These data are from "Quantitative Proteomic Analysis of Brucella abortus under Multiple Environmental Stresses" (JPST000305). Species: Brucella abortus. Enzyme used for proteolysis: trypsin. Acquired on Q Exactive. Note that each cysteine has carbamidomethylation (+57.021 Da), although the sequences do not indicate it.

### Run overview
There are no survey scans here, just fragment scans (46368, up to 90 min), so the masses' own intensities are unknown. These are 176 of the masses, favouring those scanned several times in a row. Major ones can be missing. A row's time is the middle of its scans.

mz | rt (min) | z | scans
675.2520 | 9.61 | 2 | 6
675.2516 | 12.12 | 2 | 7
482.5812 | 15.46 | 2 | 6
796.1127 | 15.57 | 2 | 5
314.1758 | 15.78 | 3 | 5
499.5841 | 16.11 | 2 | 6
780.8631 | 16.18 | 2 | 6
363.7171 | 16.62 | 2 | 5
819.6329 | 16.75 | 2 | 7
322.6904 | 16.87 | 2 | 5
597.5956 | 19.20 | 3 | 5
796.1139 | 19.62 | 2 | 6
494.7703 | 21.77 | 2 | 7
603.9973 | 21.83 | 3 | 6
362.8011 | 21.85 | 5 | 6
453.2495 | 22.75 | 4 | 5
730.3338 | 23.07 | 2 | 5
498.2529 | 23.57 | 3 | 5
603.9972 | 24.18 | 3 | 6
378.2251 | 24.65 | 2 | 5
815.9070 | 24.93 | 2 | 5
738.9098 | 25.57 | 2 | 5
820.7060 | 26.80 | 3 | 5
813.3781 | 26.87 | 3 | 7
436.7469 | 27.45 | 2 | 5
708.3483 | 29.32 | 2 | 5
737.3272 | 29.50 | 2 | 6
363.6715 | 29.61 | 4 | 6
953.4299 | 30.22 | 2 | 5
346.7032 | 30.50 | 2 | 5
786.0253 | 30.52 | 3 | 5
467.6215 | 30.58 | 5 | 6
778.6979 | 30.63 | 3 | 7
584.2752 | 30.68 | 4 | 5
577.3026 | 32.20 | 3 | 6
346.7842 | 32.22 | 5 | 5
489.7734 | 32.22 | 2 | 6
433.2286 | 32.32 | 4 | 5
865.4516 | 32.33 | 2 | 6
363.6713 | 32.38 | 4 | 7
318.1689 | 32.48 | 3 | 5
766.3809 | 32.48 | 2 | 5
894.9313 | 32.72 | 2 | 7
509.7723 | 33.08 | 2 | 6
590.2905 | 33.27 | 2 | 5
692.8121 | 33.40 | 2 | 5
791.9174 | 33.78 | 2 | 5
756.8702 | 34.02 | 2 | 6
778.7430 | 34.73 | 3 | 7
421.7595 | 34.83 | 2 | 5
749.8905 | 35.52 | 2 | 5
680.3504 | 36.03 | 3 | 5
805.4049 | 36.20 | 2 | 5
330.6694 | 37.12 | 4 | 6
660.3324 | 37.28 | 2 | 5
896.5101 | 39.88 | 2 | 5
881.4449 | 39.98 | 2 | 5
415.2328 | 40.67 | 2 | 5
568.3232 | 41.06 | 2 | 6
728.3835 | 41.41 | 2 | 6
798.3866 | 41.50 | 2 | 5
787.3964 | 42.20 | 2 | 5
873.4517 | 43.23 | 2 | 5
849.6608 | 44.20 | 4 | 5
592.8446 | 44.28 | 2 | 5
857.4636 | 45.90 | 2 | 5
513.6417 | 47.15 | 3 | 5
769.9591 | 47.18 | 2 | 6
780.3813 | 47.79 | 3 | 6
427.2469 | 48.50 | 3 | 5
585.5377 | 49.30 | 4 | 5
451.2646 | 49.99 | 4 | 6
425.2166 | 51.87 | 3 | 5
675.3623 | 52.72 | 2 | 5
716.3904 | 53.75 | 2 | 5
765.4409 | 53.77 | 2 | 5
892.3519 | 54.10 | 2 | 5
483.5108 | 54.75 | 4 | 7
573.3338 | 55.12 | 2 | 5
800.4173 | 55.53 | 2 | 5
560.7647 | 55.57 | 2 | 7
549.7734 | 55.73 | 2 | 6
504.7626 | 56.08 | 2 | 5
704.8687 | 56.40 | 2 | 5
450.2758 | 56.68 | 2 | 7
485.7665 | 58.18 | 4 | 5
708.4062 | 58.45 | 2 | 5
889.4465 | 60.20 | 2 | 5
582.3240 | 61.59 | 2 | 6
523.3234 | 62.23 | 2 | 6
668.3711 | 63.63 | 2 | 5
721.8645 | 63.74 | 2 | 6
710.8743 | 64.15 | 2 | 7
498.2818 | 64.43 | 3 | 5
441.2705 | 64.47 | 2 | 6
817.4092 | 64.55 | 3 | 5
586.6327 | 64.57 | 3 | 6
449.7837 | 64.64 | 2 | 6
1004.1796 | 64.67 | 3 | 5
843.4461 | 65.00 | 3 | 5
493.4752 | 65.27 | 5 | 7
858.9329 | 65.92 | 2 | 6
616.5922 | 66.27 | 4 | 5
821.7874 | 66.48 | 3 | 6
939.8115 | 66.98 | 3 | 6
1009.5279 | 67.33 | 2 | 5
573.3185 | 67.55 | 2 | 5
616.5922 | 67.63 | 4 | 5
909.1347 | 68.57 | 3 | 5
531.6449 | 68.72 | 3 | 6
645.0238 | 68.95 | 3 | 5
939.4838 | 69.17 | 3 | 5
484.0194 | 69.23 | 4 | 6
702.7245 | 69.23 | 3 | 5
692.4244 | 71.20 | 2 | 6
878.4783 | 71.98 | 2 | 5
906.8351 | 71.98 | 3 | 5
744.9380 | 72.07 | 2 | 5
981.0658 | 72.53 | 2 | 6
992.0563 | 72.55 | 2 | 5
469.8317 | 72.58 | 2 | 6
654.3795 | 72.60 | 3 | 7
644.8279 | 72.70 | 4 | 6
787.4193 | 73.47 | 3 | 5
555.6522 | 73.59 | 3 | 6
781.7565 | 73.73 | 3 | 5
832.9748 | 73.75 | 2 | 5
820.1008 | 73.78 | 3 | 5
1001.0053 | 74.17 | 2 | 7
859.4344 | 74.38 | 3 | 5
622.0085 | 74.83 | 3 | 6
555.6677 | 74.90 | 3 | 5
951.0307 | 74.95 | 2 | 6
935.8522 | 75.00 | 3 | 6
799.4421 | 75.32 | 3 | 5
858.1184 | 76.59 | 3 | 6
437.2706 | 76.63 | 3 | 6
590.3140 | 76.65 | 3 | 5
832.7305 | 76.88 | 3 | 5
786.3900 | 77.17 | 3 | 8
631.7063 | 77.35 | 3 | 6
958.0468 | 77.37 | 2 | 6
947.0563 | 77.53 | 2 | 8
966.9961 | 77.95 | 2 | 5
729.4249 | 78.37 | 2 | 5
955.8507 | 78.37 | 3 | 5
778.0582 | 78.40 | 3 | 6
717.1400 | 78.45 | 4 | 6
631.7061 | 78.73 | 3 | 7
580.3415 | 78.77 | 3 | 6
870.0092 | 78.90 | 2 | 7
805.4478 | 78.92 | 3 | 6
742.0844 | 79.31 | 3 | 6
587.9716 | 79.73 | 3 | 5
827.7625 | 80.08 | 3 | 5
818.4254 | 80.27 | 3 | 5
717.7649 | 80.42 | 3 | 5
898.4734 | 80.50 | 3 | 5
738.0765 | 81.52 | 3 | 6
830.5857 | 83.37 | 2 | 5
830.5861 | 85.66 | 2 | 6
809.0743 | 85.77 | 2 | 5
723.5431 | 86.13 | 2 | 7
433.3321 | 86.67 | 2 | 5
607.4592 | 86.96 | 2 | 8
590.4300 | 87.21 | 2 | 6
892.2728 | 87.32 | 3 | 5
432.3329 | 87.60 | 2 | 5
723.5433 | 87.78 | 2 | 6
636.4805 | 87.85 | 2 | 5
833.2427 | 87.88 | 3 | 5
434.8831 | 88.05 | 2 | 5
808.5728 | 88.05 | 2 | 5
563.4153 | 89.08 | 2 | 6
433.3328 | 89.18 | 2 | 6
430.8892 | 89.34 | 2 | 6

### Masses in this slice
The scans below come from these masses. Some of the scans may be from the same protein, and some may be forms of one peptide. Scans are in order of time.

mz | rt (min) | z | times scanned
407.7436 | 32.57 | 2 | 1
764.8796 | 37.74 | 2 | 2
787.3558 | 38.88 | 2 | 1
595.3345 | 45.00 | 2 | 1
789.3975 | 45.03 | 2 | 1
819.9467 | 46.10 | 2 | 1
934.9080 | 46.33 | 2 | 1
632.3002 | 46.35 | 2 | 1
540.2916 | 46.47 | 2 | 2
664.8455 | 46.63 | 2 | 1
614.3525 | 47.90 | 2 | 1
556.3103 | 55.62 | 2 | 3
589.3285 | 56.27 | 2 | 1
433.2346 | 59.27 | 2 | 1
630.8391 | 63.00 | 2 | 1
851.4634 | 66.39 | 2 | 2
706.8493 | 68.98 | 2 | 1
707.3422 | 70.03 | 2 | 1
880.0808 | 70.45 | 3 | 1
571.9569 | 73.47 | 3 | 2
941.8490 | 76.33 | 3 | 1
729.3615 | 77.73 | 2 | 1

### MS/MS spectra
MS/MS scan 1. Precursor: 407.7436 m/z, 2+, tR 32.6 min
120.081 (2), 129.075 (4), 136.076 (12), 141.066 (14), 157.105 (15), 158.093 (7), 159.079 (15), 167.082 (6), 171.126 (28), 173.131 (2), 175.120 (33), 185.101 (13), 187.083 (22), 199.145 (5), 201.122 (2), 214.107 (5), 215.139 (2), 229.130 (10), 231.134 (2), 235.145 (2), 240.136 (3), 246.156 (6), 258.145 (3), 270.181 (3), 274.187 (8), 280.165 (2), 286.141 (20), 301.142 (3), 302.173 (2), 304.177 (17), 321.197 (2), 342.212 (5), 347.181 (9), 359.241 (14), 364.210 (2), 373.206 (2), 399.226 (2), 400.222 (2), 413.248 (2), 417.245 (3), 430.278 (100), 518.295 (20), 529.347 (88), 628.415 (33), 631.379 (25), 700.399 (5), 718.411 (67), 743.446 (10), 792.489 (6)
Leading candidate: ADVVALAR
Est. probability: 99%
Protein: Aldehyde dehydrogenase family protein (BruAb2_0954, Q576U8)
Explained peaks:
ion	m/z
y1-NH3+	158.093
a2+	159.079
y1+	175.120
internal VV	199.145
y2-NH3+	229.130
y2+	246.156
a3+	258.145
internal VVA	270.181
b3+	286.141
y3-NH3+	342.212
y3+	359.241
p-NH3++	399.226
y4-NH3+	413.248
y4+	430.278
y5+	529.347
y6+	628.415
y7+	743.446
Likely also present: PSLTLER (2+, m/z 408.24): y3+ 417.245, y4+ 518.295, y5+ 631.379, y6+ 718.411

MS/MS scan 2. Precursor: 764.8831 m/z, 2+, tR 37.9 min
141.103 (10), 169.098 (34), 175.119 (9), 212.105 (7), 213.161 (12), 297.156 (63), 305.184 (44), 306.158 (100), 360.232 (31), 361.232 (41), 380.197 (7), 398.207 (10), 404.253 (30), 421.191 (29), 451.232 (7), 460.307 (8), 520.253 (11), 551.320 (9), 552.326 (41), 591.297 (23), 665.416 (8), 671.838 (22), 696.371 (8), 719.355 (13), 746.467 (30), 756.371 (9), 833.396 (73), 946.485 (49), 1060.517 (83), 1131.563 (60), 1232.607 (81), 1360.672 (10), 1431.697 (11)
Leading candidate: none found

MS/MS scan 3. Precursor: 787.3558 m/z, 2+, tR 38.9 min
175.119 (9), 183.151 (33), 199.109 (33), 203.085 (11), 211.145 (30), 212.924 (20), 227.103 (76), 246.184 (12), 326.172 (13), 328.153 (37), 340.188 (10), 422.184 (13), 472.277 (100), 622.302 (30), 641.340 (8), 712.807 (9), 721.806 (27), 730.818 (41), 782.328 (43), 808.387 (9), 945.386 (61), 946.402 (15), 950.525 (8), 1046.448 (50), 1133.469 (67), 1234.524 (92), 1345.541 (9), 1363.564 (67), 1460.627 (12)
Leading candidate: LPETSTYCSLCSR
Est. probability: 99%
Protein: tRNA-cytidine(32) 2-sulfurtransferase (ttcA, Q57DS4)
Explained peaks:
ion	m/z
y1+	175.119
a2+	183.151
internal PE-CO	199.109
b2+	211.145
internal PE	227.103
internal PET	328.153
b3+	340.188
y3+	422.184
y5+	622.302
y12-H2O++	721.806
y12++	730.818
y6+	782.328
y7+	945.386
y8+	1046.448
y9+	1133.469
y10+	1234.524
y11-H2O+	1345.541
y11+	1363.564
y12+	1460.627

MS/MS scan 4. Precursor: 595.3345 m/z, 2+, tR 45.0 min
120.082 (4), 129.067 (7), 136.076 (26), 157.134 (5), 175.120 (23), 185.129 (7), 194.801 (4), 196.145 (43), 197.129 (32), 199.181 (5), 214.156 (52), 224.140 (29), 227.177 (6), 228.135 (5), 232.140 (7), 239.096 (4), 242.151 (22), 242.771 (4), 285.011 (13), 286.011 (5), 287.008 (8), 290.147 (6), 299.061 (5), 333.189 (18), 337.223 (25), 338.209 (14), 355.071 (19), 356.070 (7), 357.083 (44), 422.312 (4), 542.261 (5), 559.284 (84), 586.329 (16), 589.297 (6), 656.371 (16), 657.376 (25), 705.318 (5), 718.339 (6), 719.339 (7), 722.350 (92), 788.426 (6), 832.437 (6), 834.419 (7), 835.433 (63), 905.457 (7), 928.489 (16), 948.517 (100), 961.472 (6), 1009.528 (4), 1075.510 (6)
Leading candidate: QILIYPEGTR
Est. probability: 99%
Protein: 1-acyl-sn-glycerol-3-phosphate acyltransferase, hypothetical (BruAb1_1969, Q57AR1)
Explained peaks:
ion	m/z
Imm-Y	136.076
y1+	175.120
internal IL-CO	199.181
a2+	214.156
b2-H2O+	224.140
internal IL	227.177
b2+	242.151
y3+	333.189
b3-H2O+	337.223
b3-NH3+	338.209
y5-NH3+	542.261
y5+	559.284
p-H2O++	586.329
y6-NH3+	705.318
y6+	722.350
y7+	835.433
y8+	948.517

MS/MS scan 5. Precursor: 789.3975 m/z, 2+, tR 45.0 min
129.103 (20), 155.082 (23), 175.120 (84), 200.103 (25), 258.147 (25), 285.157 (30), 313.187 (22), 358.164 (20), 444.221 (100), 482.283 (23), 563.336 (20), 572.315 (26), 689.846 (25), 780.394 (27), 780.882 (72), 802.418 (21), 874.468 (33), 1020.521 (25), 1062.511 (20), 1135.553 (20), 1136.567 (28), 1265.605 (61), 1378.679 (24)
Leading candidate: QAIEDFAMVKPGDR selected as M+1
Est. probability: 99%
Protein: tRNA-cytidine(32) 2-sulfurtransferase (ttcA, Q57DS4)
Explained peaks:
ion	m/z
internal PG	155.082
y1+	175.120
b2+	200.103
b3+	313.187
internal IED	358.164
y4+	444.221
y5+	572.315
y7+	802.418
y9+	1020.521
y10+	1135.553

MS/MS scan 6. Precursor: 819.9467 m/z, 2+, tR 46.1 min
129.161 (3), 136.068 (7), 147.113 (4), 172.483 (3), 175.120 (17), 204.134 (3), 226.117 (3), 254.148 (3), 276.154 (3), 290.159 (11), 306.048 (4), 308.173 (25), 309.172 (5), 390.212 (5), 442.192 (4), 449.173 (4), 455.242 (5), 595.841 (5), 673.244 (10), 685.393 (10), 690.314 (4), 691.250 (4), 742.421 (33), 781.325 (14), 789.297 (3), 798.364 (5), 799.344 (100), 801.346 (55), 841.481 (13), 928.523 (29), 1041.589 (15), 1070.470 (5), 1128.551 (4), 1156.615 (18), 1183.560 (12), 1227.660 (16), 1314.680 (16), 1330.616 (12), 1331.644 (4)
Leading candidate: VGPASADLSVGPVVSQR
Est. probability: 99%
Protein: Aldehyde dehydrogenase family protein (BruAb2_0954, Q576U8)
Explained peaks:
ion	m/z
y1+	175.120
internal GPA	226.117
b3+	254.148
y3+	390.212
internal PASAD	442.192
y6+	685.393
y7+	742.421
y8+	841.481
y9+	928.523
y10+	1041.589
y11+	1156.615
y12+	1227.660
y13+	1314.680

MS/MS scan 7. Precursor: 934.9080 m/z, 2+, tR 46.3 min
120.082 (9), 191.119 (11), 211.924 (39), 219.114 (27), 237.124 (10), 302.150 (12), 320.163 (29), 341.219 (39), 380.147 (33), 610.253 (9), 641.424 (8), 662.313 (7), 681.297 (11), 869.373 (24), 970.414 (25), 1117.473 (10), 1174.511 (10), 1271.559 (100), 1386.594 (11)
Leading candidate: no peptide assigned

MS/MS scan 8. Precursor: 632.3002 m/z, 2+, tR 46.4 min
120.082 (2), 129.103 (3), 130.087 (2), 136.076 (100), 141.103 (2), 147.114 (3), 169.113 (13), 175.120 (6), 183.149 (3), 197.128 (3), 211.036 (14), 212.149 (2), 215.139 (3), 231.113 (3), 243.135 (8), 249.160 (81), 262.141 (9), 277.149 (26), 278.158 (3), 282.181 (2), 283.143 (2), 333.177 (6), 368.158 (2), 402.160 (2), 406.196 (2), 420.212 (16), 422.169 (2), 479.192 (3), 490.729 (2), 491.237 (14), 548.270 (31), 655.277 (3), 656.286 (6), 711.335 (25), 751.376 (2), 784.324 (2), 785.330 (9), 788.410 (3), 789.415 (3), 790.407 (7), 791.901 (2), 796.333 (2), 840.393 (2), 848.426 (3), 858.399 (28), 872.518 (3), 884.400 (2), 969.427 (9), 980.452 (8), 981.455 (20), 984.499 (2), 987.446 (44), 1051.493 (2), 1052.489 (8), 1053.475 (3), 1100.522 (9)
Leading candidate: YLEFYGASADK
Est. probability: 99%
Protein: Aldehyde dehydrogenase family protein (BruAb2_0954, Q576U8)
Explained peaks:
ion	m/z
Imm-F	120.082
y1-H2O+	129.103
y1-NH3+	130.087
Imm-Y	136.076
y1+	147.114
internal LE-CO	215.139
internal LE	243.135
a2+	249.160
y2+	262.141
b2+	277.149
y3+	333.177
internal FYG	368.158
b3+	406.196
y4+	420.212
y5+	491.237
y6+	548.270
y7+	711.335
y8-H2O+	840.393
y8+	858.399
y9-H2O+	969.427
y9+	987.446
y10+	1100.522

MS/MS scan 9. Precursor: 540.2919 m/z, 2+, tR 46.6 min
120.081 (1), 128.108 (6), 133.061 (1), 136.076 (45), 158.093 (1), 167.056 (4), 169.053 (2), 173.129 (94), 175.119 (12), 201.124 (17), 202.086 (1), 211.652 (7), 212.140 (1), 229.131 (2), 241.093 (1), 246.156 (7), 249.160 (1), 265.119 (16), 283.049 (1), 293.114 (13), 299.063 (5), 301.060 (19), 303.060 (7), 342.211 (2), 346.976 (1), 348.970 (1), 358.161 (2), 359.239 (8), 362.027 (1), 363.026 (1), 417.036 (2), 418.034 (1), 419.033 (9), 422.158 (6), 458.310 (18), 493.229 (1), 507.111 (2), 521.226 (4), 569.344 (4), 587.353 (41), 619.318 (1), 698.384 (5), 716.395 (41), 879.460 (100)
Leading candidate: SIYEEVIAR
Est. probability: 99%
Protein: Aldehyde dehydrogenase family protein (BruAb2_0954, Q576U8)
Explained peaks:
ion	m/z
Imm-Y	136.076
y1-NH3+	158.093
a2+	173.129
y1+	175.119
b2+	201.124
y2-NH3+	229.131
y2+	246.156
internal YE-CO	265.119
internal YE	293.114
y3-NH3+	342.211
internal EEV	358.161
y3+	359.239
internal YEE	422.158
y4+	458.310
b4+	493.229
internal YEEV	521.226
y5-H2O+	569.344
y5+	587.353
y6-H2O+	698.384
y6+	716.395
y7+	879.460

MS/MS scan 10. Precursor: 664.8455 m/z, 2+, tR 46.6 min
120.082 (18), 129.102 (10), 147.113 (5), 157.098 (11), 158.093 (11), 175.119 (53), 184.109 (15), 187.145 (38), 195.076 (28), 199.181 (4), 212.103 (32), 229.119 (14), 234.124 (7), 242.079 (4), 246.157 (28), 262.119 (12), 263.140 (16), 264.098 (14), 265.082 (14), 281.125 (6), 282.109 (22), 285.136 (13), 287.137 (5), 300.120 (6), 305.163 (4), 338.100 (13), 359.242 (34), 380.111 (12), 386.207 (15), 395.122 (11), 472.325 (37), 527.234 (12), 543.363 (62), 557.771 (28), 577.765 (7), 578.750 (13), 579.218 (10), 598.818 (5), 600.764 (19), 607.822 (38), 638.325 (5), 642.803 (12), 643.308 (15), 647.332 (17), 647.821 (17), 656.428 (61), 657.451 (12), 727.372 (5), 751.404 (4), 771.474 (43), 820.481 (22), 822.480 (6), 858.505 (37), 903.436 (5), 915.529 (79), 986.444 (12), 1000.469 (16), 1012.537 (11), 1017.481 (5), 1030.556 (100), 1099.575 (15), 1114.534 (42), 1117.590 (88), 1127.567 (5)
Leading candidate: NPSDGSDLALIAR
Est. probability: 99%
Protein: Aldehyde dehydrogenase family protein (BruAb2_0954, Q576U8)
Explained peaks:
ion	m/z
y1-NH3+	158.093
y1+	175.119
a2+	184.109
b2-NH3+	195.076
b2+	212.103
internal DL	229.119
y2+	246.157
b3-H2O+	281.125
b3-NH3+	282.109
internal PSD	300.120
y3+	359.242
y4+	472.325
y5+	543.363
y12-H2O++	598.818
y12++	607.822
y7+	771.474
y8+	858.505
y9+	915.529
y10-H2O+	1012.537
y10+	1030.556
y11-H2O+	1099.575
y11+	1117.590

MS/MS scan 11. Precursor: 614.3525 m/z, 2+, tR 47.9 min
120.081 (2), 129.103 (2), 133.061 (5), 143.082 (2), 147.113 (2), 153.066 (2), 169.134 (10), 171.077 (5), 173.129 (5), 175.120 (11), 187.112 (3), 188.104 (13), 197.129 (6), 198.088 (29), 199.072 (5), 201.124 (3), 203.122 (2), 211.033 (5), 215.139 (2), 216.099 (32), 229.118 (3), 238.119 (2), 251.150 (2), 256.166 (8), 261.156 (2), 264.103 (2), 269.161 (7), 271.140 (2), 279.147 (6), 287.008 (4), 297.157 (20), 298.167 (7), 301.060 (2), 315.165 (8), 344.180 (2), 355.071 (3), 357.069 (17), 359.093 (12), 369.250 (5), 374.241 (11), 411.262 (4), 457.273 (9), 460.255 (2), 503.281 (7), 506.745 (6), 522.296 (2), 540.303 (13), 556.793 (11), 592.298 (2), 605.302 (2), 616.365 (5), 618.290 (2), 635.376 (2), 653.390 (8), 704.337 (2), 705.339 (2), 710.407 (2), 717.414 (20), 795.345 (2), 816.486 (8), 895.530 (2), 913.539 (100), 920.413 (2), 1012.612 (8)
Leading candidate: NTVPVTLELGGK
Est. probability: 99%
Protein: Aldehyde dehydrogenase family protein (BruAb2_0954, Q576U8)
Explained peaks:
ion	m/z
y1-H2O+	129.103
y1+	147.113
internal VP-CO	169.134
internal TV-CO	173.129
a2+	188.104
internal VP	197.129
b2-H2O+	198.088
b2-NH3+	199.072
internal TV	201.124
internal TL	215.139
b2+	216.099
y3+	261.156
b3-H2O+	297.157
b3+	315.165
internal TLE	344.180
y4+	374.241
internal PVTL	411.262
y9++	457.273
y5+	503.281
internal PVTLE	540.303
y6+	616.365
internal PVTLEL	653.390
y7+	717.414
y8+	816.486
y9-H2O+	895.530
y9+	913.539
y10+	1012.612

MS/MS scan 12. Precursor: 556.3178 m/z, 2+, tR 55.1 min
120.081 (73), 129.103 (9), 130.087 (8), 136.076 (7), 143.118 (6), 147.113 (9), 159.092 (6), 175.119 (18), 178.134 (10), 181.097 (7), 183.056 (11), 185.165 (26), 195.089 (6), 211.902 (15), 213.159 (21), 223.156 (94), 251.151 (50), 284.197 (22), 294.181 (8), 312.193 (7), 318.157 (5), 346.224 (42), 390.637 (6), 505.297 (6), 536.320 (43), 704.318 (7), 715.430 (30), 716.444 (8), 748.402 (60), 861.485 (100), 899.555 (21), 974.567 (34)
Leading candidate: HILPDFLTR
Est. probability: 99%
Protein: tRNA-cytidine(32) 2-sulfurtransferase (ttcA, Q57DS4)
Explained peaks:
ion	m/z
Imm-F	120.081
y1+	175.119
a2+	223.156
b2+	251.151
b3-H2O+	346.224
y4+	536.320
y6+	748.402
y7+	861.485
y8+	974.567

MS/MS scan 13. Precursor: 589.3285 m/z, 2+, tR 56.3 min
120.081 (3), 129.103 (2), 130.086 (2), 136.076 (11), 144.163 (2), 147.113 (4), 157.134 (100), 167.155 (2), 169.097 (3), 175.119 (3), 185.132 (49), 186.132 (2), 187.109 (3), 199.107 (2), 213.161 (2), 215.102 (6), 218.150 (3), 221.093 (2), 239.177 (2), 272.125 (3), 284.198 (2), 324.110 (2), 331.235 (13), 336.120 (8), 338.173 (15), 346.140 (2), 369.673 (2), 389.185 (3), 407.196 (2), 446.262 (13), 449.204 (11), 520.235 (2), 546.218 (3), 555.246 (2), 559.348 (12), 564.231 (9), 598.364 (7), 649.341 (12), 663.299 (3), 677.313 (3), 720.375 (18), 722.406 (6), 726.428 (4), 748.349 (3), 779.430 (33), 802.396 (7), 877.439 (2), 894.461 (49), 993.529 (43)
Leading candidate: AIVDGYLDLAK
Est. probability: 99%
Protein: Aldehyde dehydrogenase family protein (BruAb2_0954, Q576U8)
Explained peaks:
ion	m/z
y1-H2O+	129.103
y1-NH3+	130.086
Imm-Y	136.076
y1+	147.113
a2+	157.134
b2+	185.132
internal VD-CO	187.109
internal IV	213.161
internal VD	215.102
y2+	218.150
internal GY	221.093
internal VDG	272.125
b3+	284.198
y3+	331.235
internal DGY	336.120
y4+	446.262
internal DGYL	449.204
y5+	559.348
y6+	722.406
y7+	779.430
y8-NH3+	877.439
y8+	894.461
y9+	993.529

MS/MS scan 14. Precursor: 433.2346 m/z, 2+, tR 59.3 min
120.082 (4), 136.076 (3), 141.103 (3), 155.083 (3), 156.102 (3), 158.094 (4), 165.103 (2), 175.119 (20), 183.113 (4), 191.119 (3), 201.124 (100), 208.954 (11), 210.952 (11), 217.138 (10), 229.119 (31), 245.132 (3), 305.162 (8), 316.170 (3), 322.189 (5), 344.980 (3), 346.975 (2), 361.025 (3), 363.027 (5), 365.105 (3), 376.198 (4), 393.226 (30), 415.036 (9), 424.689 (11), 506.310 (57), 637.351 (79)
Leading candidate: DLMLAFR
Est. probability: 99%
Protein: Methyltransferase type 11 domain-containing protein (BruAb1_1857, Q57B14)
Explained peaks:
ion	m/z
Imm-F	120.082
y1-NH3+	158.094
y1+	175.119
a2+	201.124
internal LM-CO	217.138
b2+	229.119
internal LM	245.132
y2-NH3+	305.162
internal MLA	316.170
y2+	322.189
y3-NH3+	376.198
y3+	393.226
y4+	506.310
y5+	637.351

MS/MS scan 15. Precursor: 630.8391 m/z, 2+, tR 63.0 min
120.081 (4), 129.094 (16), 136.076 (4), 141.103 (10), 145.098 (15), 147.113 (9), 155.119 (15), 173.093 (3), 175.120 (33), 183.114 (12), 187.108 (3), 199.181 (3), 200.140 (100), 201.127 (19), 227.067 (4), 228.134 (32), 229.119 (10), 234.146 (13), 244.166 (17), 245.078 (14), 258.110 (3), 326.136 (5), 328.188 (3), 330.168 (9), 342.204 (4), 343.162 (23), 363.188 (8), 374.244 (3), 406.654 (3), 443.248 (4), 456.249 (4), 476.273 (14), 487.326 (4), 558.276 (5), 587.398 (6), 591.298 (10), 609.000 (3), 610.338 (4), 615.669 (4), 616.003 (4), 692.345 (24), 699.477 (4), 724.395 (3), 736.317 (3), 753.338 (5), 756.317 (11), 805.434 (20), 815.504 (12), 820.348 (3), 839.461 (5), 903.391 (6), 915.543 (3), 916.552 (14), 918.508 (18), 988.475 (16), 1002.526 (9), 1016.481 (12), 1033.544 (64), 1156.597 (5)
Leading candidate: NIDLLTDLESK
Est. probability: 99%
Protein: Aldehyde dehydrogenase family protein (BruAb2_0954, Q576U8)
Explained peaks:
ion	m/z
y1+	147.113
a2+	200.140
b2+	228.134
internal ID	229.119
y2+	234.146
b3-NH3+	326.136
internal LTD	330.168
internal IDL	342.204
b3+	343.162
y3+	363.188
internal DLLT	443.248
b4+	456.249
y4+	476.273
y5+	591.298
y6+	692.345
y7+	805.434
y8+	918.508
y9+	1033.544

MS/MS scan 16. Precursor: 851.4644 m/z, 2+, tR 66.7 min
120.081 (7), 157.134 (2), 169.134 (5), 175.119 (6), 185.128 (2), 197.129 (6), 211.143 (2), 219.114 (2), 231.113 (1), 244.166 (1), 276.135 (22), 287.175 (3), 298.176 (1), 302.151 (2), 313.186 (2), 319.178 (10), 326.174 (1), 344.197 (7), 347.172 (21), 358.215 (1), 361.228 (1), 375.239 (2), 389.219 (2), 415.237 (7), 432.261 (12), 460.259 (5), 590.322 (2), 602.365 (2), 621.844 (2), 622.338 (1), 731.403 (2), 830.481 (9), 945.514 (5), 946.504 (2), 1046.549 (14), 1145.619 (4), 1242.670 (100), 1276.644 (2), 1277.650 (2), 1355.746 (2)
Leading candidate: AGFALPVTDVENITVR
Est. probability: 99%
Protein: Methyltransferase type 11 domain-containing protein (BruAb1_1857, Q57B14)
Explained peaks:
ion	m/z
Imm-F	120.081
internal AL-CO	157.134
internal PV-CO	169.134
y1+	175.119
internal AL	185.128
internal PV	197.129
internal LP	211.143
internal FA	219.114
b3+	276.135
internal PVT	298.176
a4+	319.178
b4+	347.172
y3-NH3+	358.215
y3+	375.239
internal GFAL	389.219
a5+	432.261
b5+	460.259
y5+	602.365
y11++	621.844
y6+	731.403
y7+	830.481
y8+	945.514
y9+	1046.549
y10+	1145.619
y11+	1242.670
y12+	1355.746

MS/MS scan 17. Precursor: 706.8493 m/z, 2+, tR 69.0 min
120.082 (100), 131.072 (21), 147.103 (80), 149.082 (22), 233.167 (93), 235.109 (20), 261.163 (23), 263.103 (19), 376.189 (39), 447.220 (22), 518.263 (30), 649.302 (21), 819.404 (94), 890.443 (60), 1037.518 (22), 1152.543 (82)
Leading candidate: LFDFAGLMANGEK
Est. probability: 99%
Protein: tRNA-cytidine(32) 2-sulfurtransferase (ttcA, Q57DS4)
Explained peaks:
ion	m/z
Imm-F	120.082
a2+	233.167
internal FD-CO	235.109
b2+	261.163
internal FD	263.103
b3+	376.189
y4+	447.220
y5+	518.263
y6+	649.302
y8+	819.404
y9+	890.443
y10+	1037.518
y11+	1152.543

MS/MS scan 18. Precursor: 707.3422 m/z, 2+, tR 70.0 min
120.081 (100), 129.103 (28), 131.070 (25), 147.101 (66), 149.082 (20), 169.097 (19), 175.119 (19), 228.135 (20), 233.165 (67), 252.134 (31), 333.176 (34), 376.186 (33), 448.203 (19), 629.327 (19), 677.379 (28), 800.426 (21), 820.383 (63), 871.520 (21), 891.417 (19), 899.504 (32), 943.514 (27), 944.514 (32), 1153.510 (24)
Against scan 17, the neutral mass is about 0.99 Da heavier. Shared peaks include scan 17's b3+. Shifted by that mass: scan 17's y4+ to 448.203, y8+ to 820.383, y9+ to 891.417, y11+ to 1153.510.
Leading candidate: LFDFAGLMAN(deam)GEK
Est. probability: 98%
Protein: tRNA-cytidine(32) 2-sulfurtransferase (ttcA, Q57DS4)
Explained peaks:
ion	m/z
Imm-F	120.081
y1-H2O+	129.103
a2+	233.165
y3+	333.176
b3+	376.186
y4+	448.203
y8+	820.383
y9+	891.417
y11+	1153.510

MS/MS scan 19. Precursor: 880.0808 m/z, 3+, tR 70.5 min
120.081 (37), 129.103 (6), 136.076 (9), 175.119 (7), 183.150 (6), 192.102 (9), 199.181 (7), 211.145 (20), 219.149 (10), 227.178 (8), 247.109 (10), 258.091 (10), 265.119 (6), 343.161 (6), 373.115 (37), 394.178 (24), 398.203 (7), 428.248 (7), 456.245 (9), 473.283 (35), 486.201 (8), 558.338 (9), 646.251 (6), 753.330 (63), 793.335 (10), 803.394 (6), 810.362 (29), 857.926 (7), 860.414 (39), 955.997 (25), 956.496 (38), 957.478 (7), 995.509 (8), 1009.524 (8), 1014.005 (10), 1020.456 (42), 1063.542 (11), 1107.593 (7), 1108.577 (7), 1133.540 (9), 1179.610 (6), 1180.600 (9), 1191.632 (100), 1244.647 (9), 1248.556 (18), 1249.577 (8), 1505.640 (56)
Leading candidate: FANAMQFPIIPCDLCGSQDGLQR
Est. probability: 90%
Protein: tRNA-cytidine(32) 2-sulfurtransferase (ttcA, Q57DS4)
Explained peaks:
ion	m/z
Imm-F	120.081
y1+	175.119
internal PI-CO	183.150
internal II-CO	199.181
internal PI	211.145
internal II	227.178
internal PC	258.091
internal PCD	373.115
y4+	473.283
internal IPCD	486.201
y13++	753.330
b7-NH3+	793.335
y7+	803.394
b7+	810.362
y8+	860.414
y9+	1020.456
y10+	1133.540
y11+	1248.556
y13+	1505.640

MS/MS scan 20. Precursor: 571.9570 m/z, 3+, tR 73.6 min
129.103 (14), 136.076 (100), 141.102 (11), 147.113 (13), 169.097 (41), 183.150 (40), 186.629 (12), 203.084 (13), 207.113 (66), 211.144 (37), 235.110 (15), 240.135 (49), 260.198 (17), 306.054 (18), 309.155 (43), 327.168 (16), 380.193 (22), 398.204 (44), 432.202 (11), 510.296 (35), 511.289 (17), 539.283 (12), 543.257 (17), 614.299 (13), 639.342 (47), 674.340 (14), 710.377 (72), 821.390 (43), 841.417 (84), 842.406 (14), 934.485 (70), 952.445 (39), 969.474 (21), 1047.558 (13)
Leading candidate: none found

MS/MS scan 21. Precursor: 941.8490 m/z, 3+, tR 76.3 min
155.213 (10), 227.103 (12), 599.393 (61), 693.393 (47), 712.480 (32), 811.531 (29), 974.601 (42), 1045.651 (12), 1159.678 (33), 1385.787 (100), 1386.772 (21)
Leading candidate: ESGLAIAAQGVLAEGAPEGGAYVLPTLIR
Est. probability: 90%
Protein: Aldehyde dehydrogenase family protein (BruAb2_0954, Q576U8)
Explained peaks:
ion	m/z
internal PE	227.103
y5+	599.393
y13++	693.393
y6+	712.480
y7+	811.531
y8+	974.601
y9+	1045.651
y11+	1159.678
y13+	1385.787

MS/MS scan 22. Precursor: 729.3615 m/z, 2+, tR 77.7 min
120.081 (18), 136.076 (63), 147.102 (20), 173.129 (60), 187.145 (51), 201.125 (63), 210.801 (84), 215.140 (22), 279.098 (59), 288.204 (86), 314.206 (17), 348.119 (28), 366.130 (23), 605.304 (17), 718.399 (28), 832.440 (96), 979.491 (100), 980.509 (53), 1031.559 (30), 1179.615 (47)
Leading candidate: YDSLFNLMADLR
Est. probability: 99%
Protein: Methyltransferase type 11 domain-containing protein (BruAb1_1857, Q57B14)
Explained peaks:
ion	m/z
Imm-F	120.081
Imm-Y	136.076
internal SL-CO	173.129
internal SL	201.125
b2+	279.098
y2+	288.204
b3-H2O+	348.119
b3+	366.130
y5+	605.304
y6+	718.399
y7+	832.440
y8+	979.491
y10+	1179.615

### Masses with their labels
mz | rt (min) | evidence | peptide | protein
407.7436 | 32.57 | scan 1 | ADVVALAR | Aldehyde dehydrogenase family protein (Q576U8)
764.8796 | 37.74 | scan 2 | unknown | -
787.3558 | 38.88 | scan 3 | LPETSTYCSLCSR | ttcA
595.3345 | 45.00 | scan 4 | QILIYPEGTR | 1-acyl-sn-glycerol-3-phosphate acyltransferase, hypothetical (Q57AR1)
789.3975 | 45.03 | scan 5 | QAIEDFAMVKPGDR selected as M+1 | ttcA
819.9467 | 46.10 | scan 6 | VGPASADLSVGPVVSQR | Aldehyde dehydrogenase family protein (Q576U8)
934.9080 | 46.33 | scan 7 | unknown | -
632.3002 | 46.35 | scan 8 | YLEFYGASADK | Aldehyde dehydrogenase family protein (Q576U8)
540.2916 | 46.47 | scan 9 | SIYEEVIAR | Aldehyde dehydrogenase family protein (Q576U8)
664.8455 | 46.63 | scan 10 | NPSDGSDLALIAR | Aldehyde dehydrogenase family protein (Q576U8)
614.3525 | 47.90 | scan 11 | NTVPVTLELGGK | Aldehyde dehydrogenase family protein (Q576U8)
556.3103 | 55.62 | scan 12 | HILPDFLTR | ttcA
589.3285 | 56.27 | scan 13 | AIVDGYLDLAK | Aldehyde dehydrogenase family protein (Q576U8)
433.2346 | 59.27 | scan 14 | DLMLAFR | Methyltransferase type 11 domain-containing protein (Q57B14)
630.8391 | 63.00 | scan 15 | NIDLLTDLESK | Aldehyde dehydrogenase family protein (Q576U8)
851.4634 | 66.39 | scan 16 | AGFALPVTDVENITVR | Methyltransferase type 11 domain-containing protein (Q57B14)
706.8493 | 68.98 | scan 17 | LFDFAGLMANGEK | ttcA
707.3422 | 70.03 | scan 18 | LFDFAGLMAN(deam)GEK | ttcA
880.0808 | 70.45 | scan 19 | FANAMQFPIIPCDLCGSQDGLQR | ttcA
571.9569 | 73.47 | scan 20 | unknown | -
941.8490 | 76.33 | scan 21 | ESGLAIAAQGVLAEGAPEGGAYVLPTLIR | Aldehyde dehydrogenase family protein (Q576U8)
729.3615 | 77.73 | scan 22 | YDSLFNLMADLR | Methyltransferase type 11 domain-containing protein (Q57B14)

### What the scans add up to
- Scans 1, 6, 8, 9, 10, 11, 13, 15 and 21: 9 peptides of Aldehyde dehydrogenase family protein (BruAb2_0954, Q576U8). These scans cover residues 43-55, 98-108, 119-137, 259-270, 311-319, 329-345 and 348-387 of its 495 residues.
- Scans 3, 5, 12, 17, 18 and 19: 5 peptides of tRNA-cytidine(32) 2-sulfurtransferase (ttcA, Q57DS4). These scans cover residues 43-56, 102-110, 130-142, 214-236 and 274-286 of its 293 residues.
- Scans 14, 16 and 22: 3 peptides of Methyltransferase type 11 domain-containing protein (BruAb1_1857, Q57B14). These scans cover residues 14-20 and 190-217 of its 297 residues.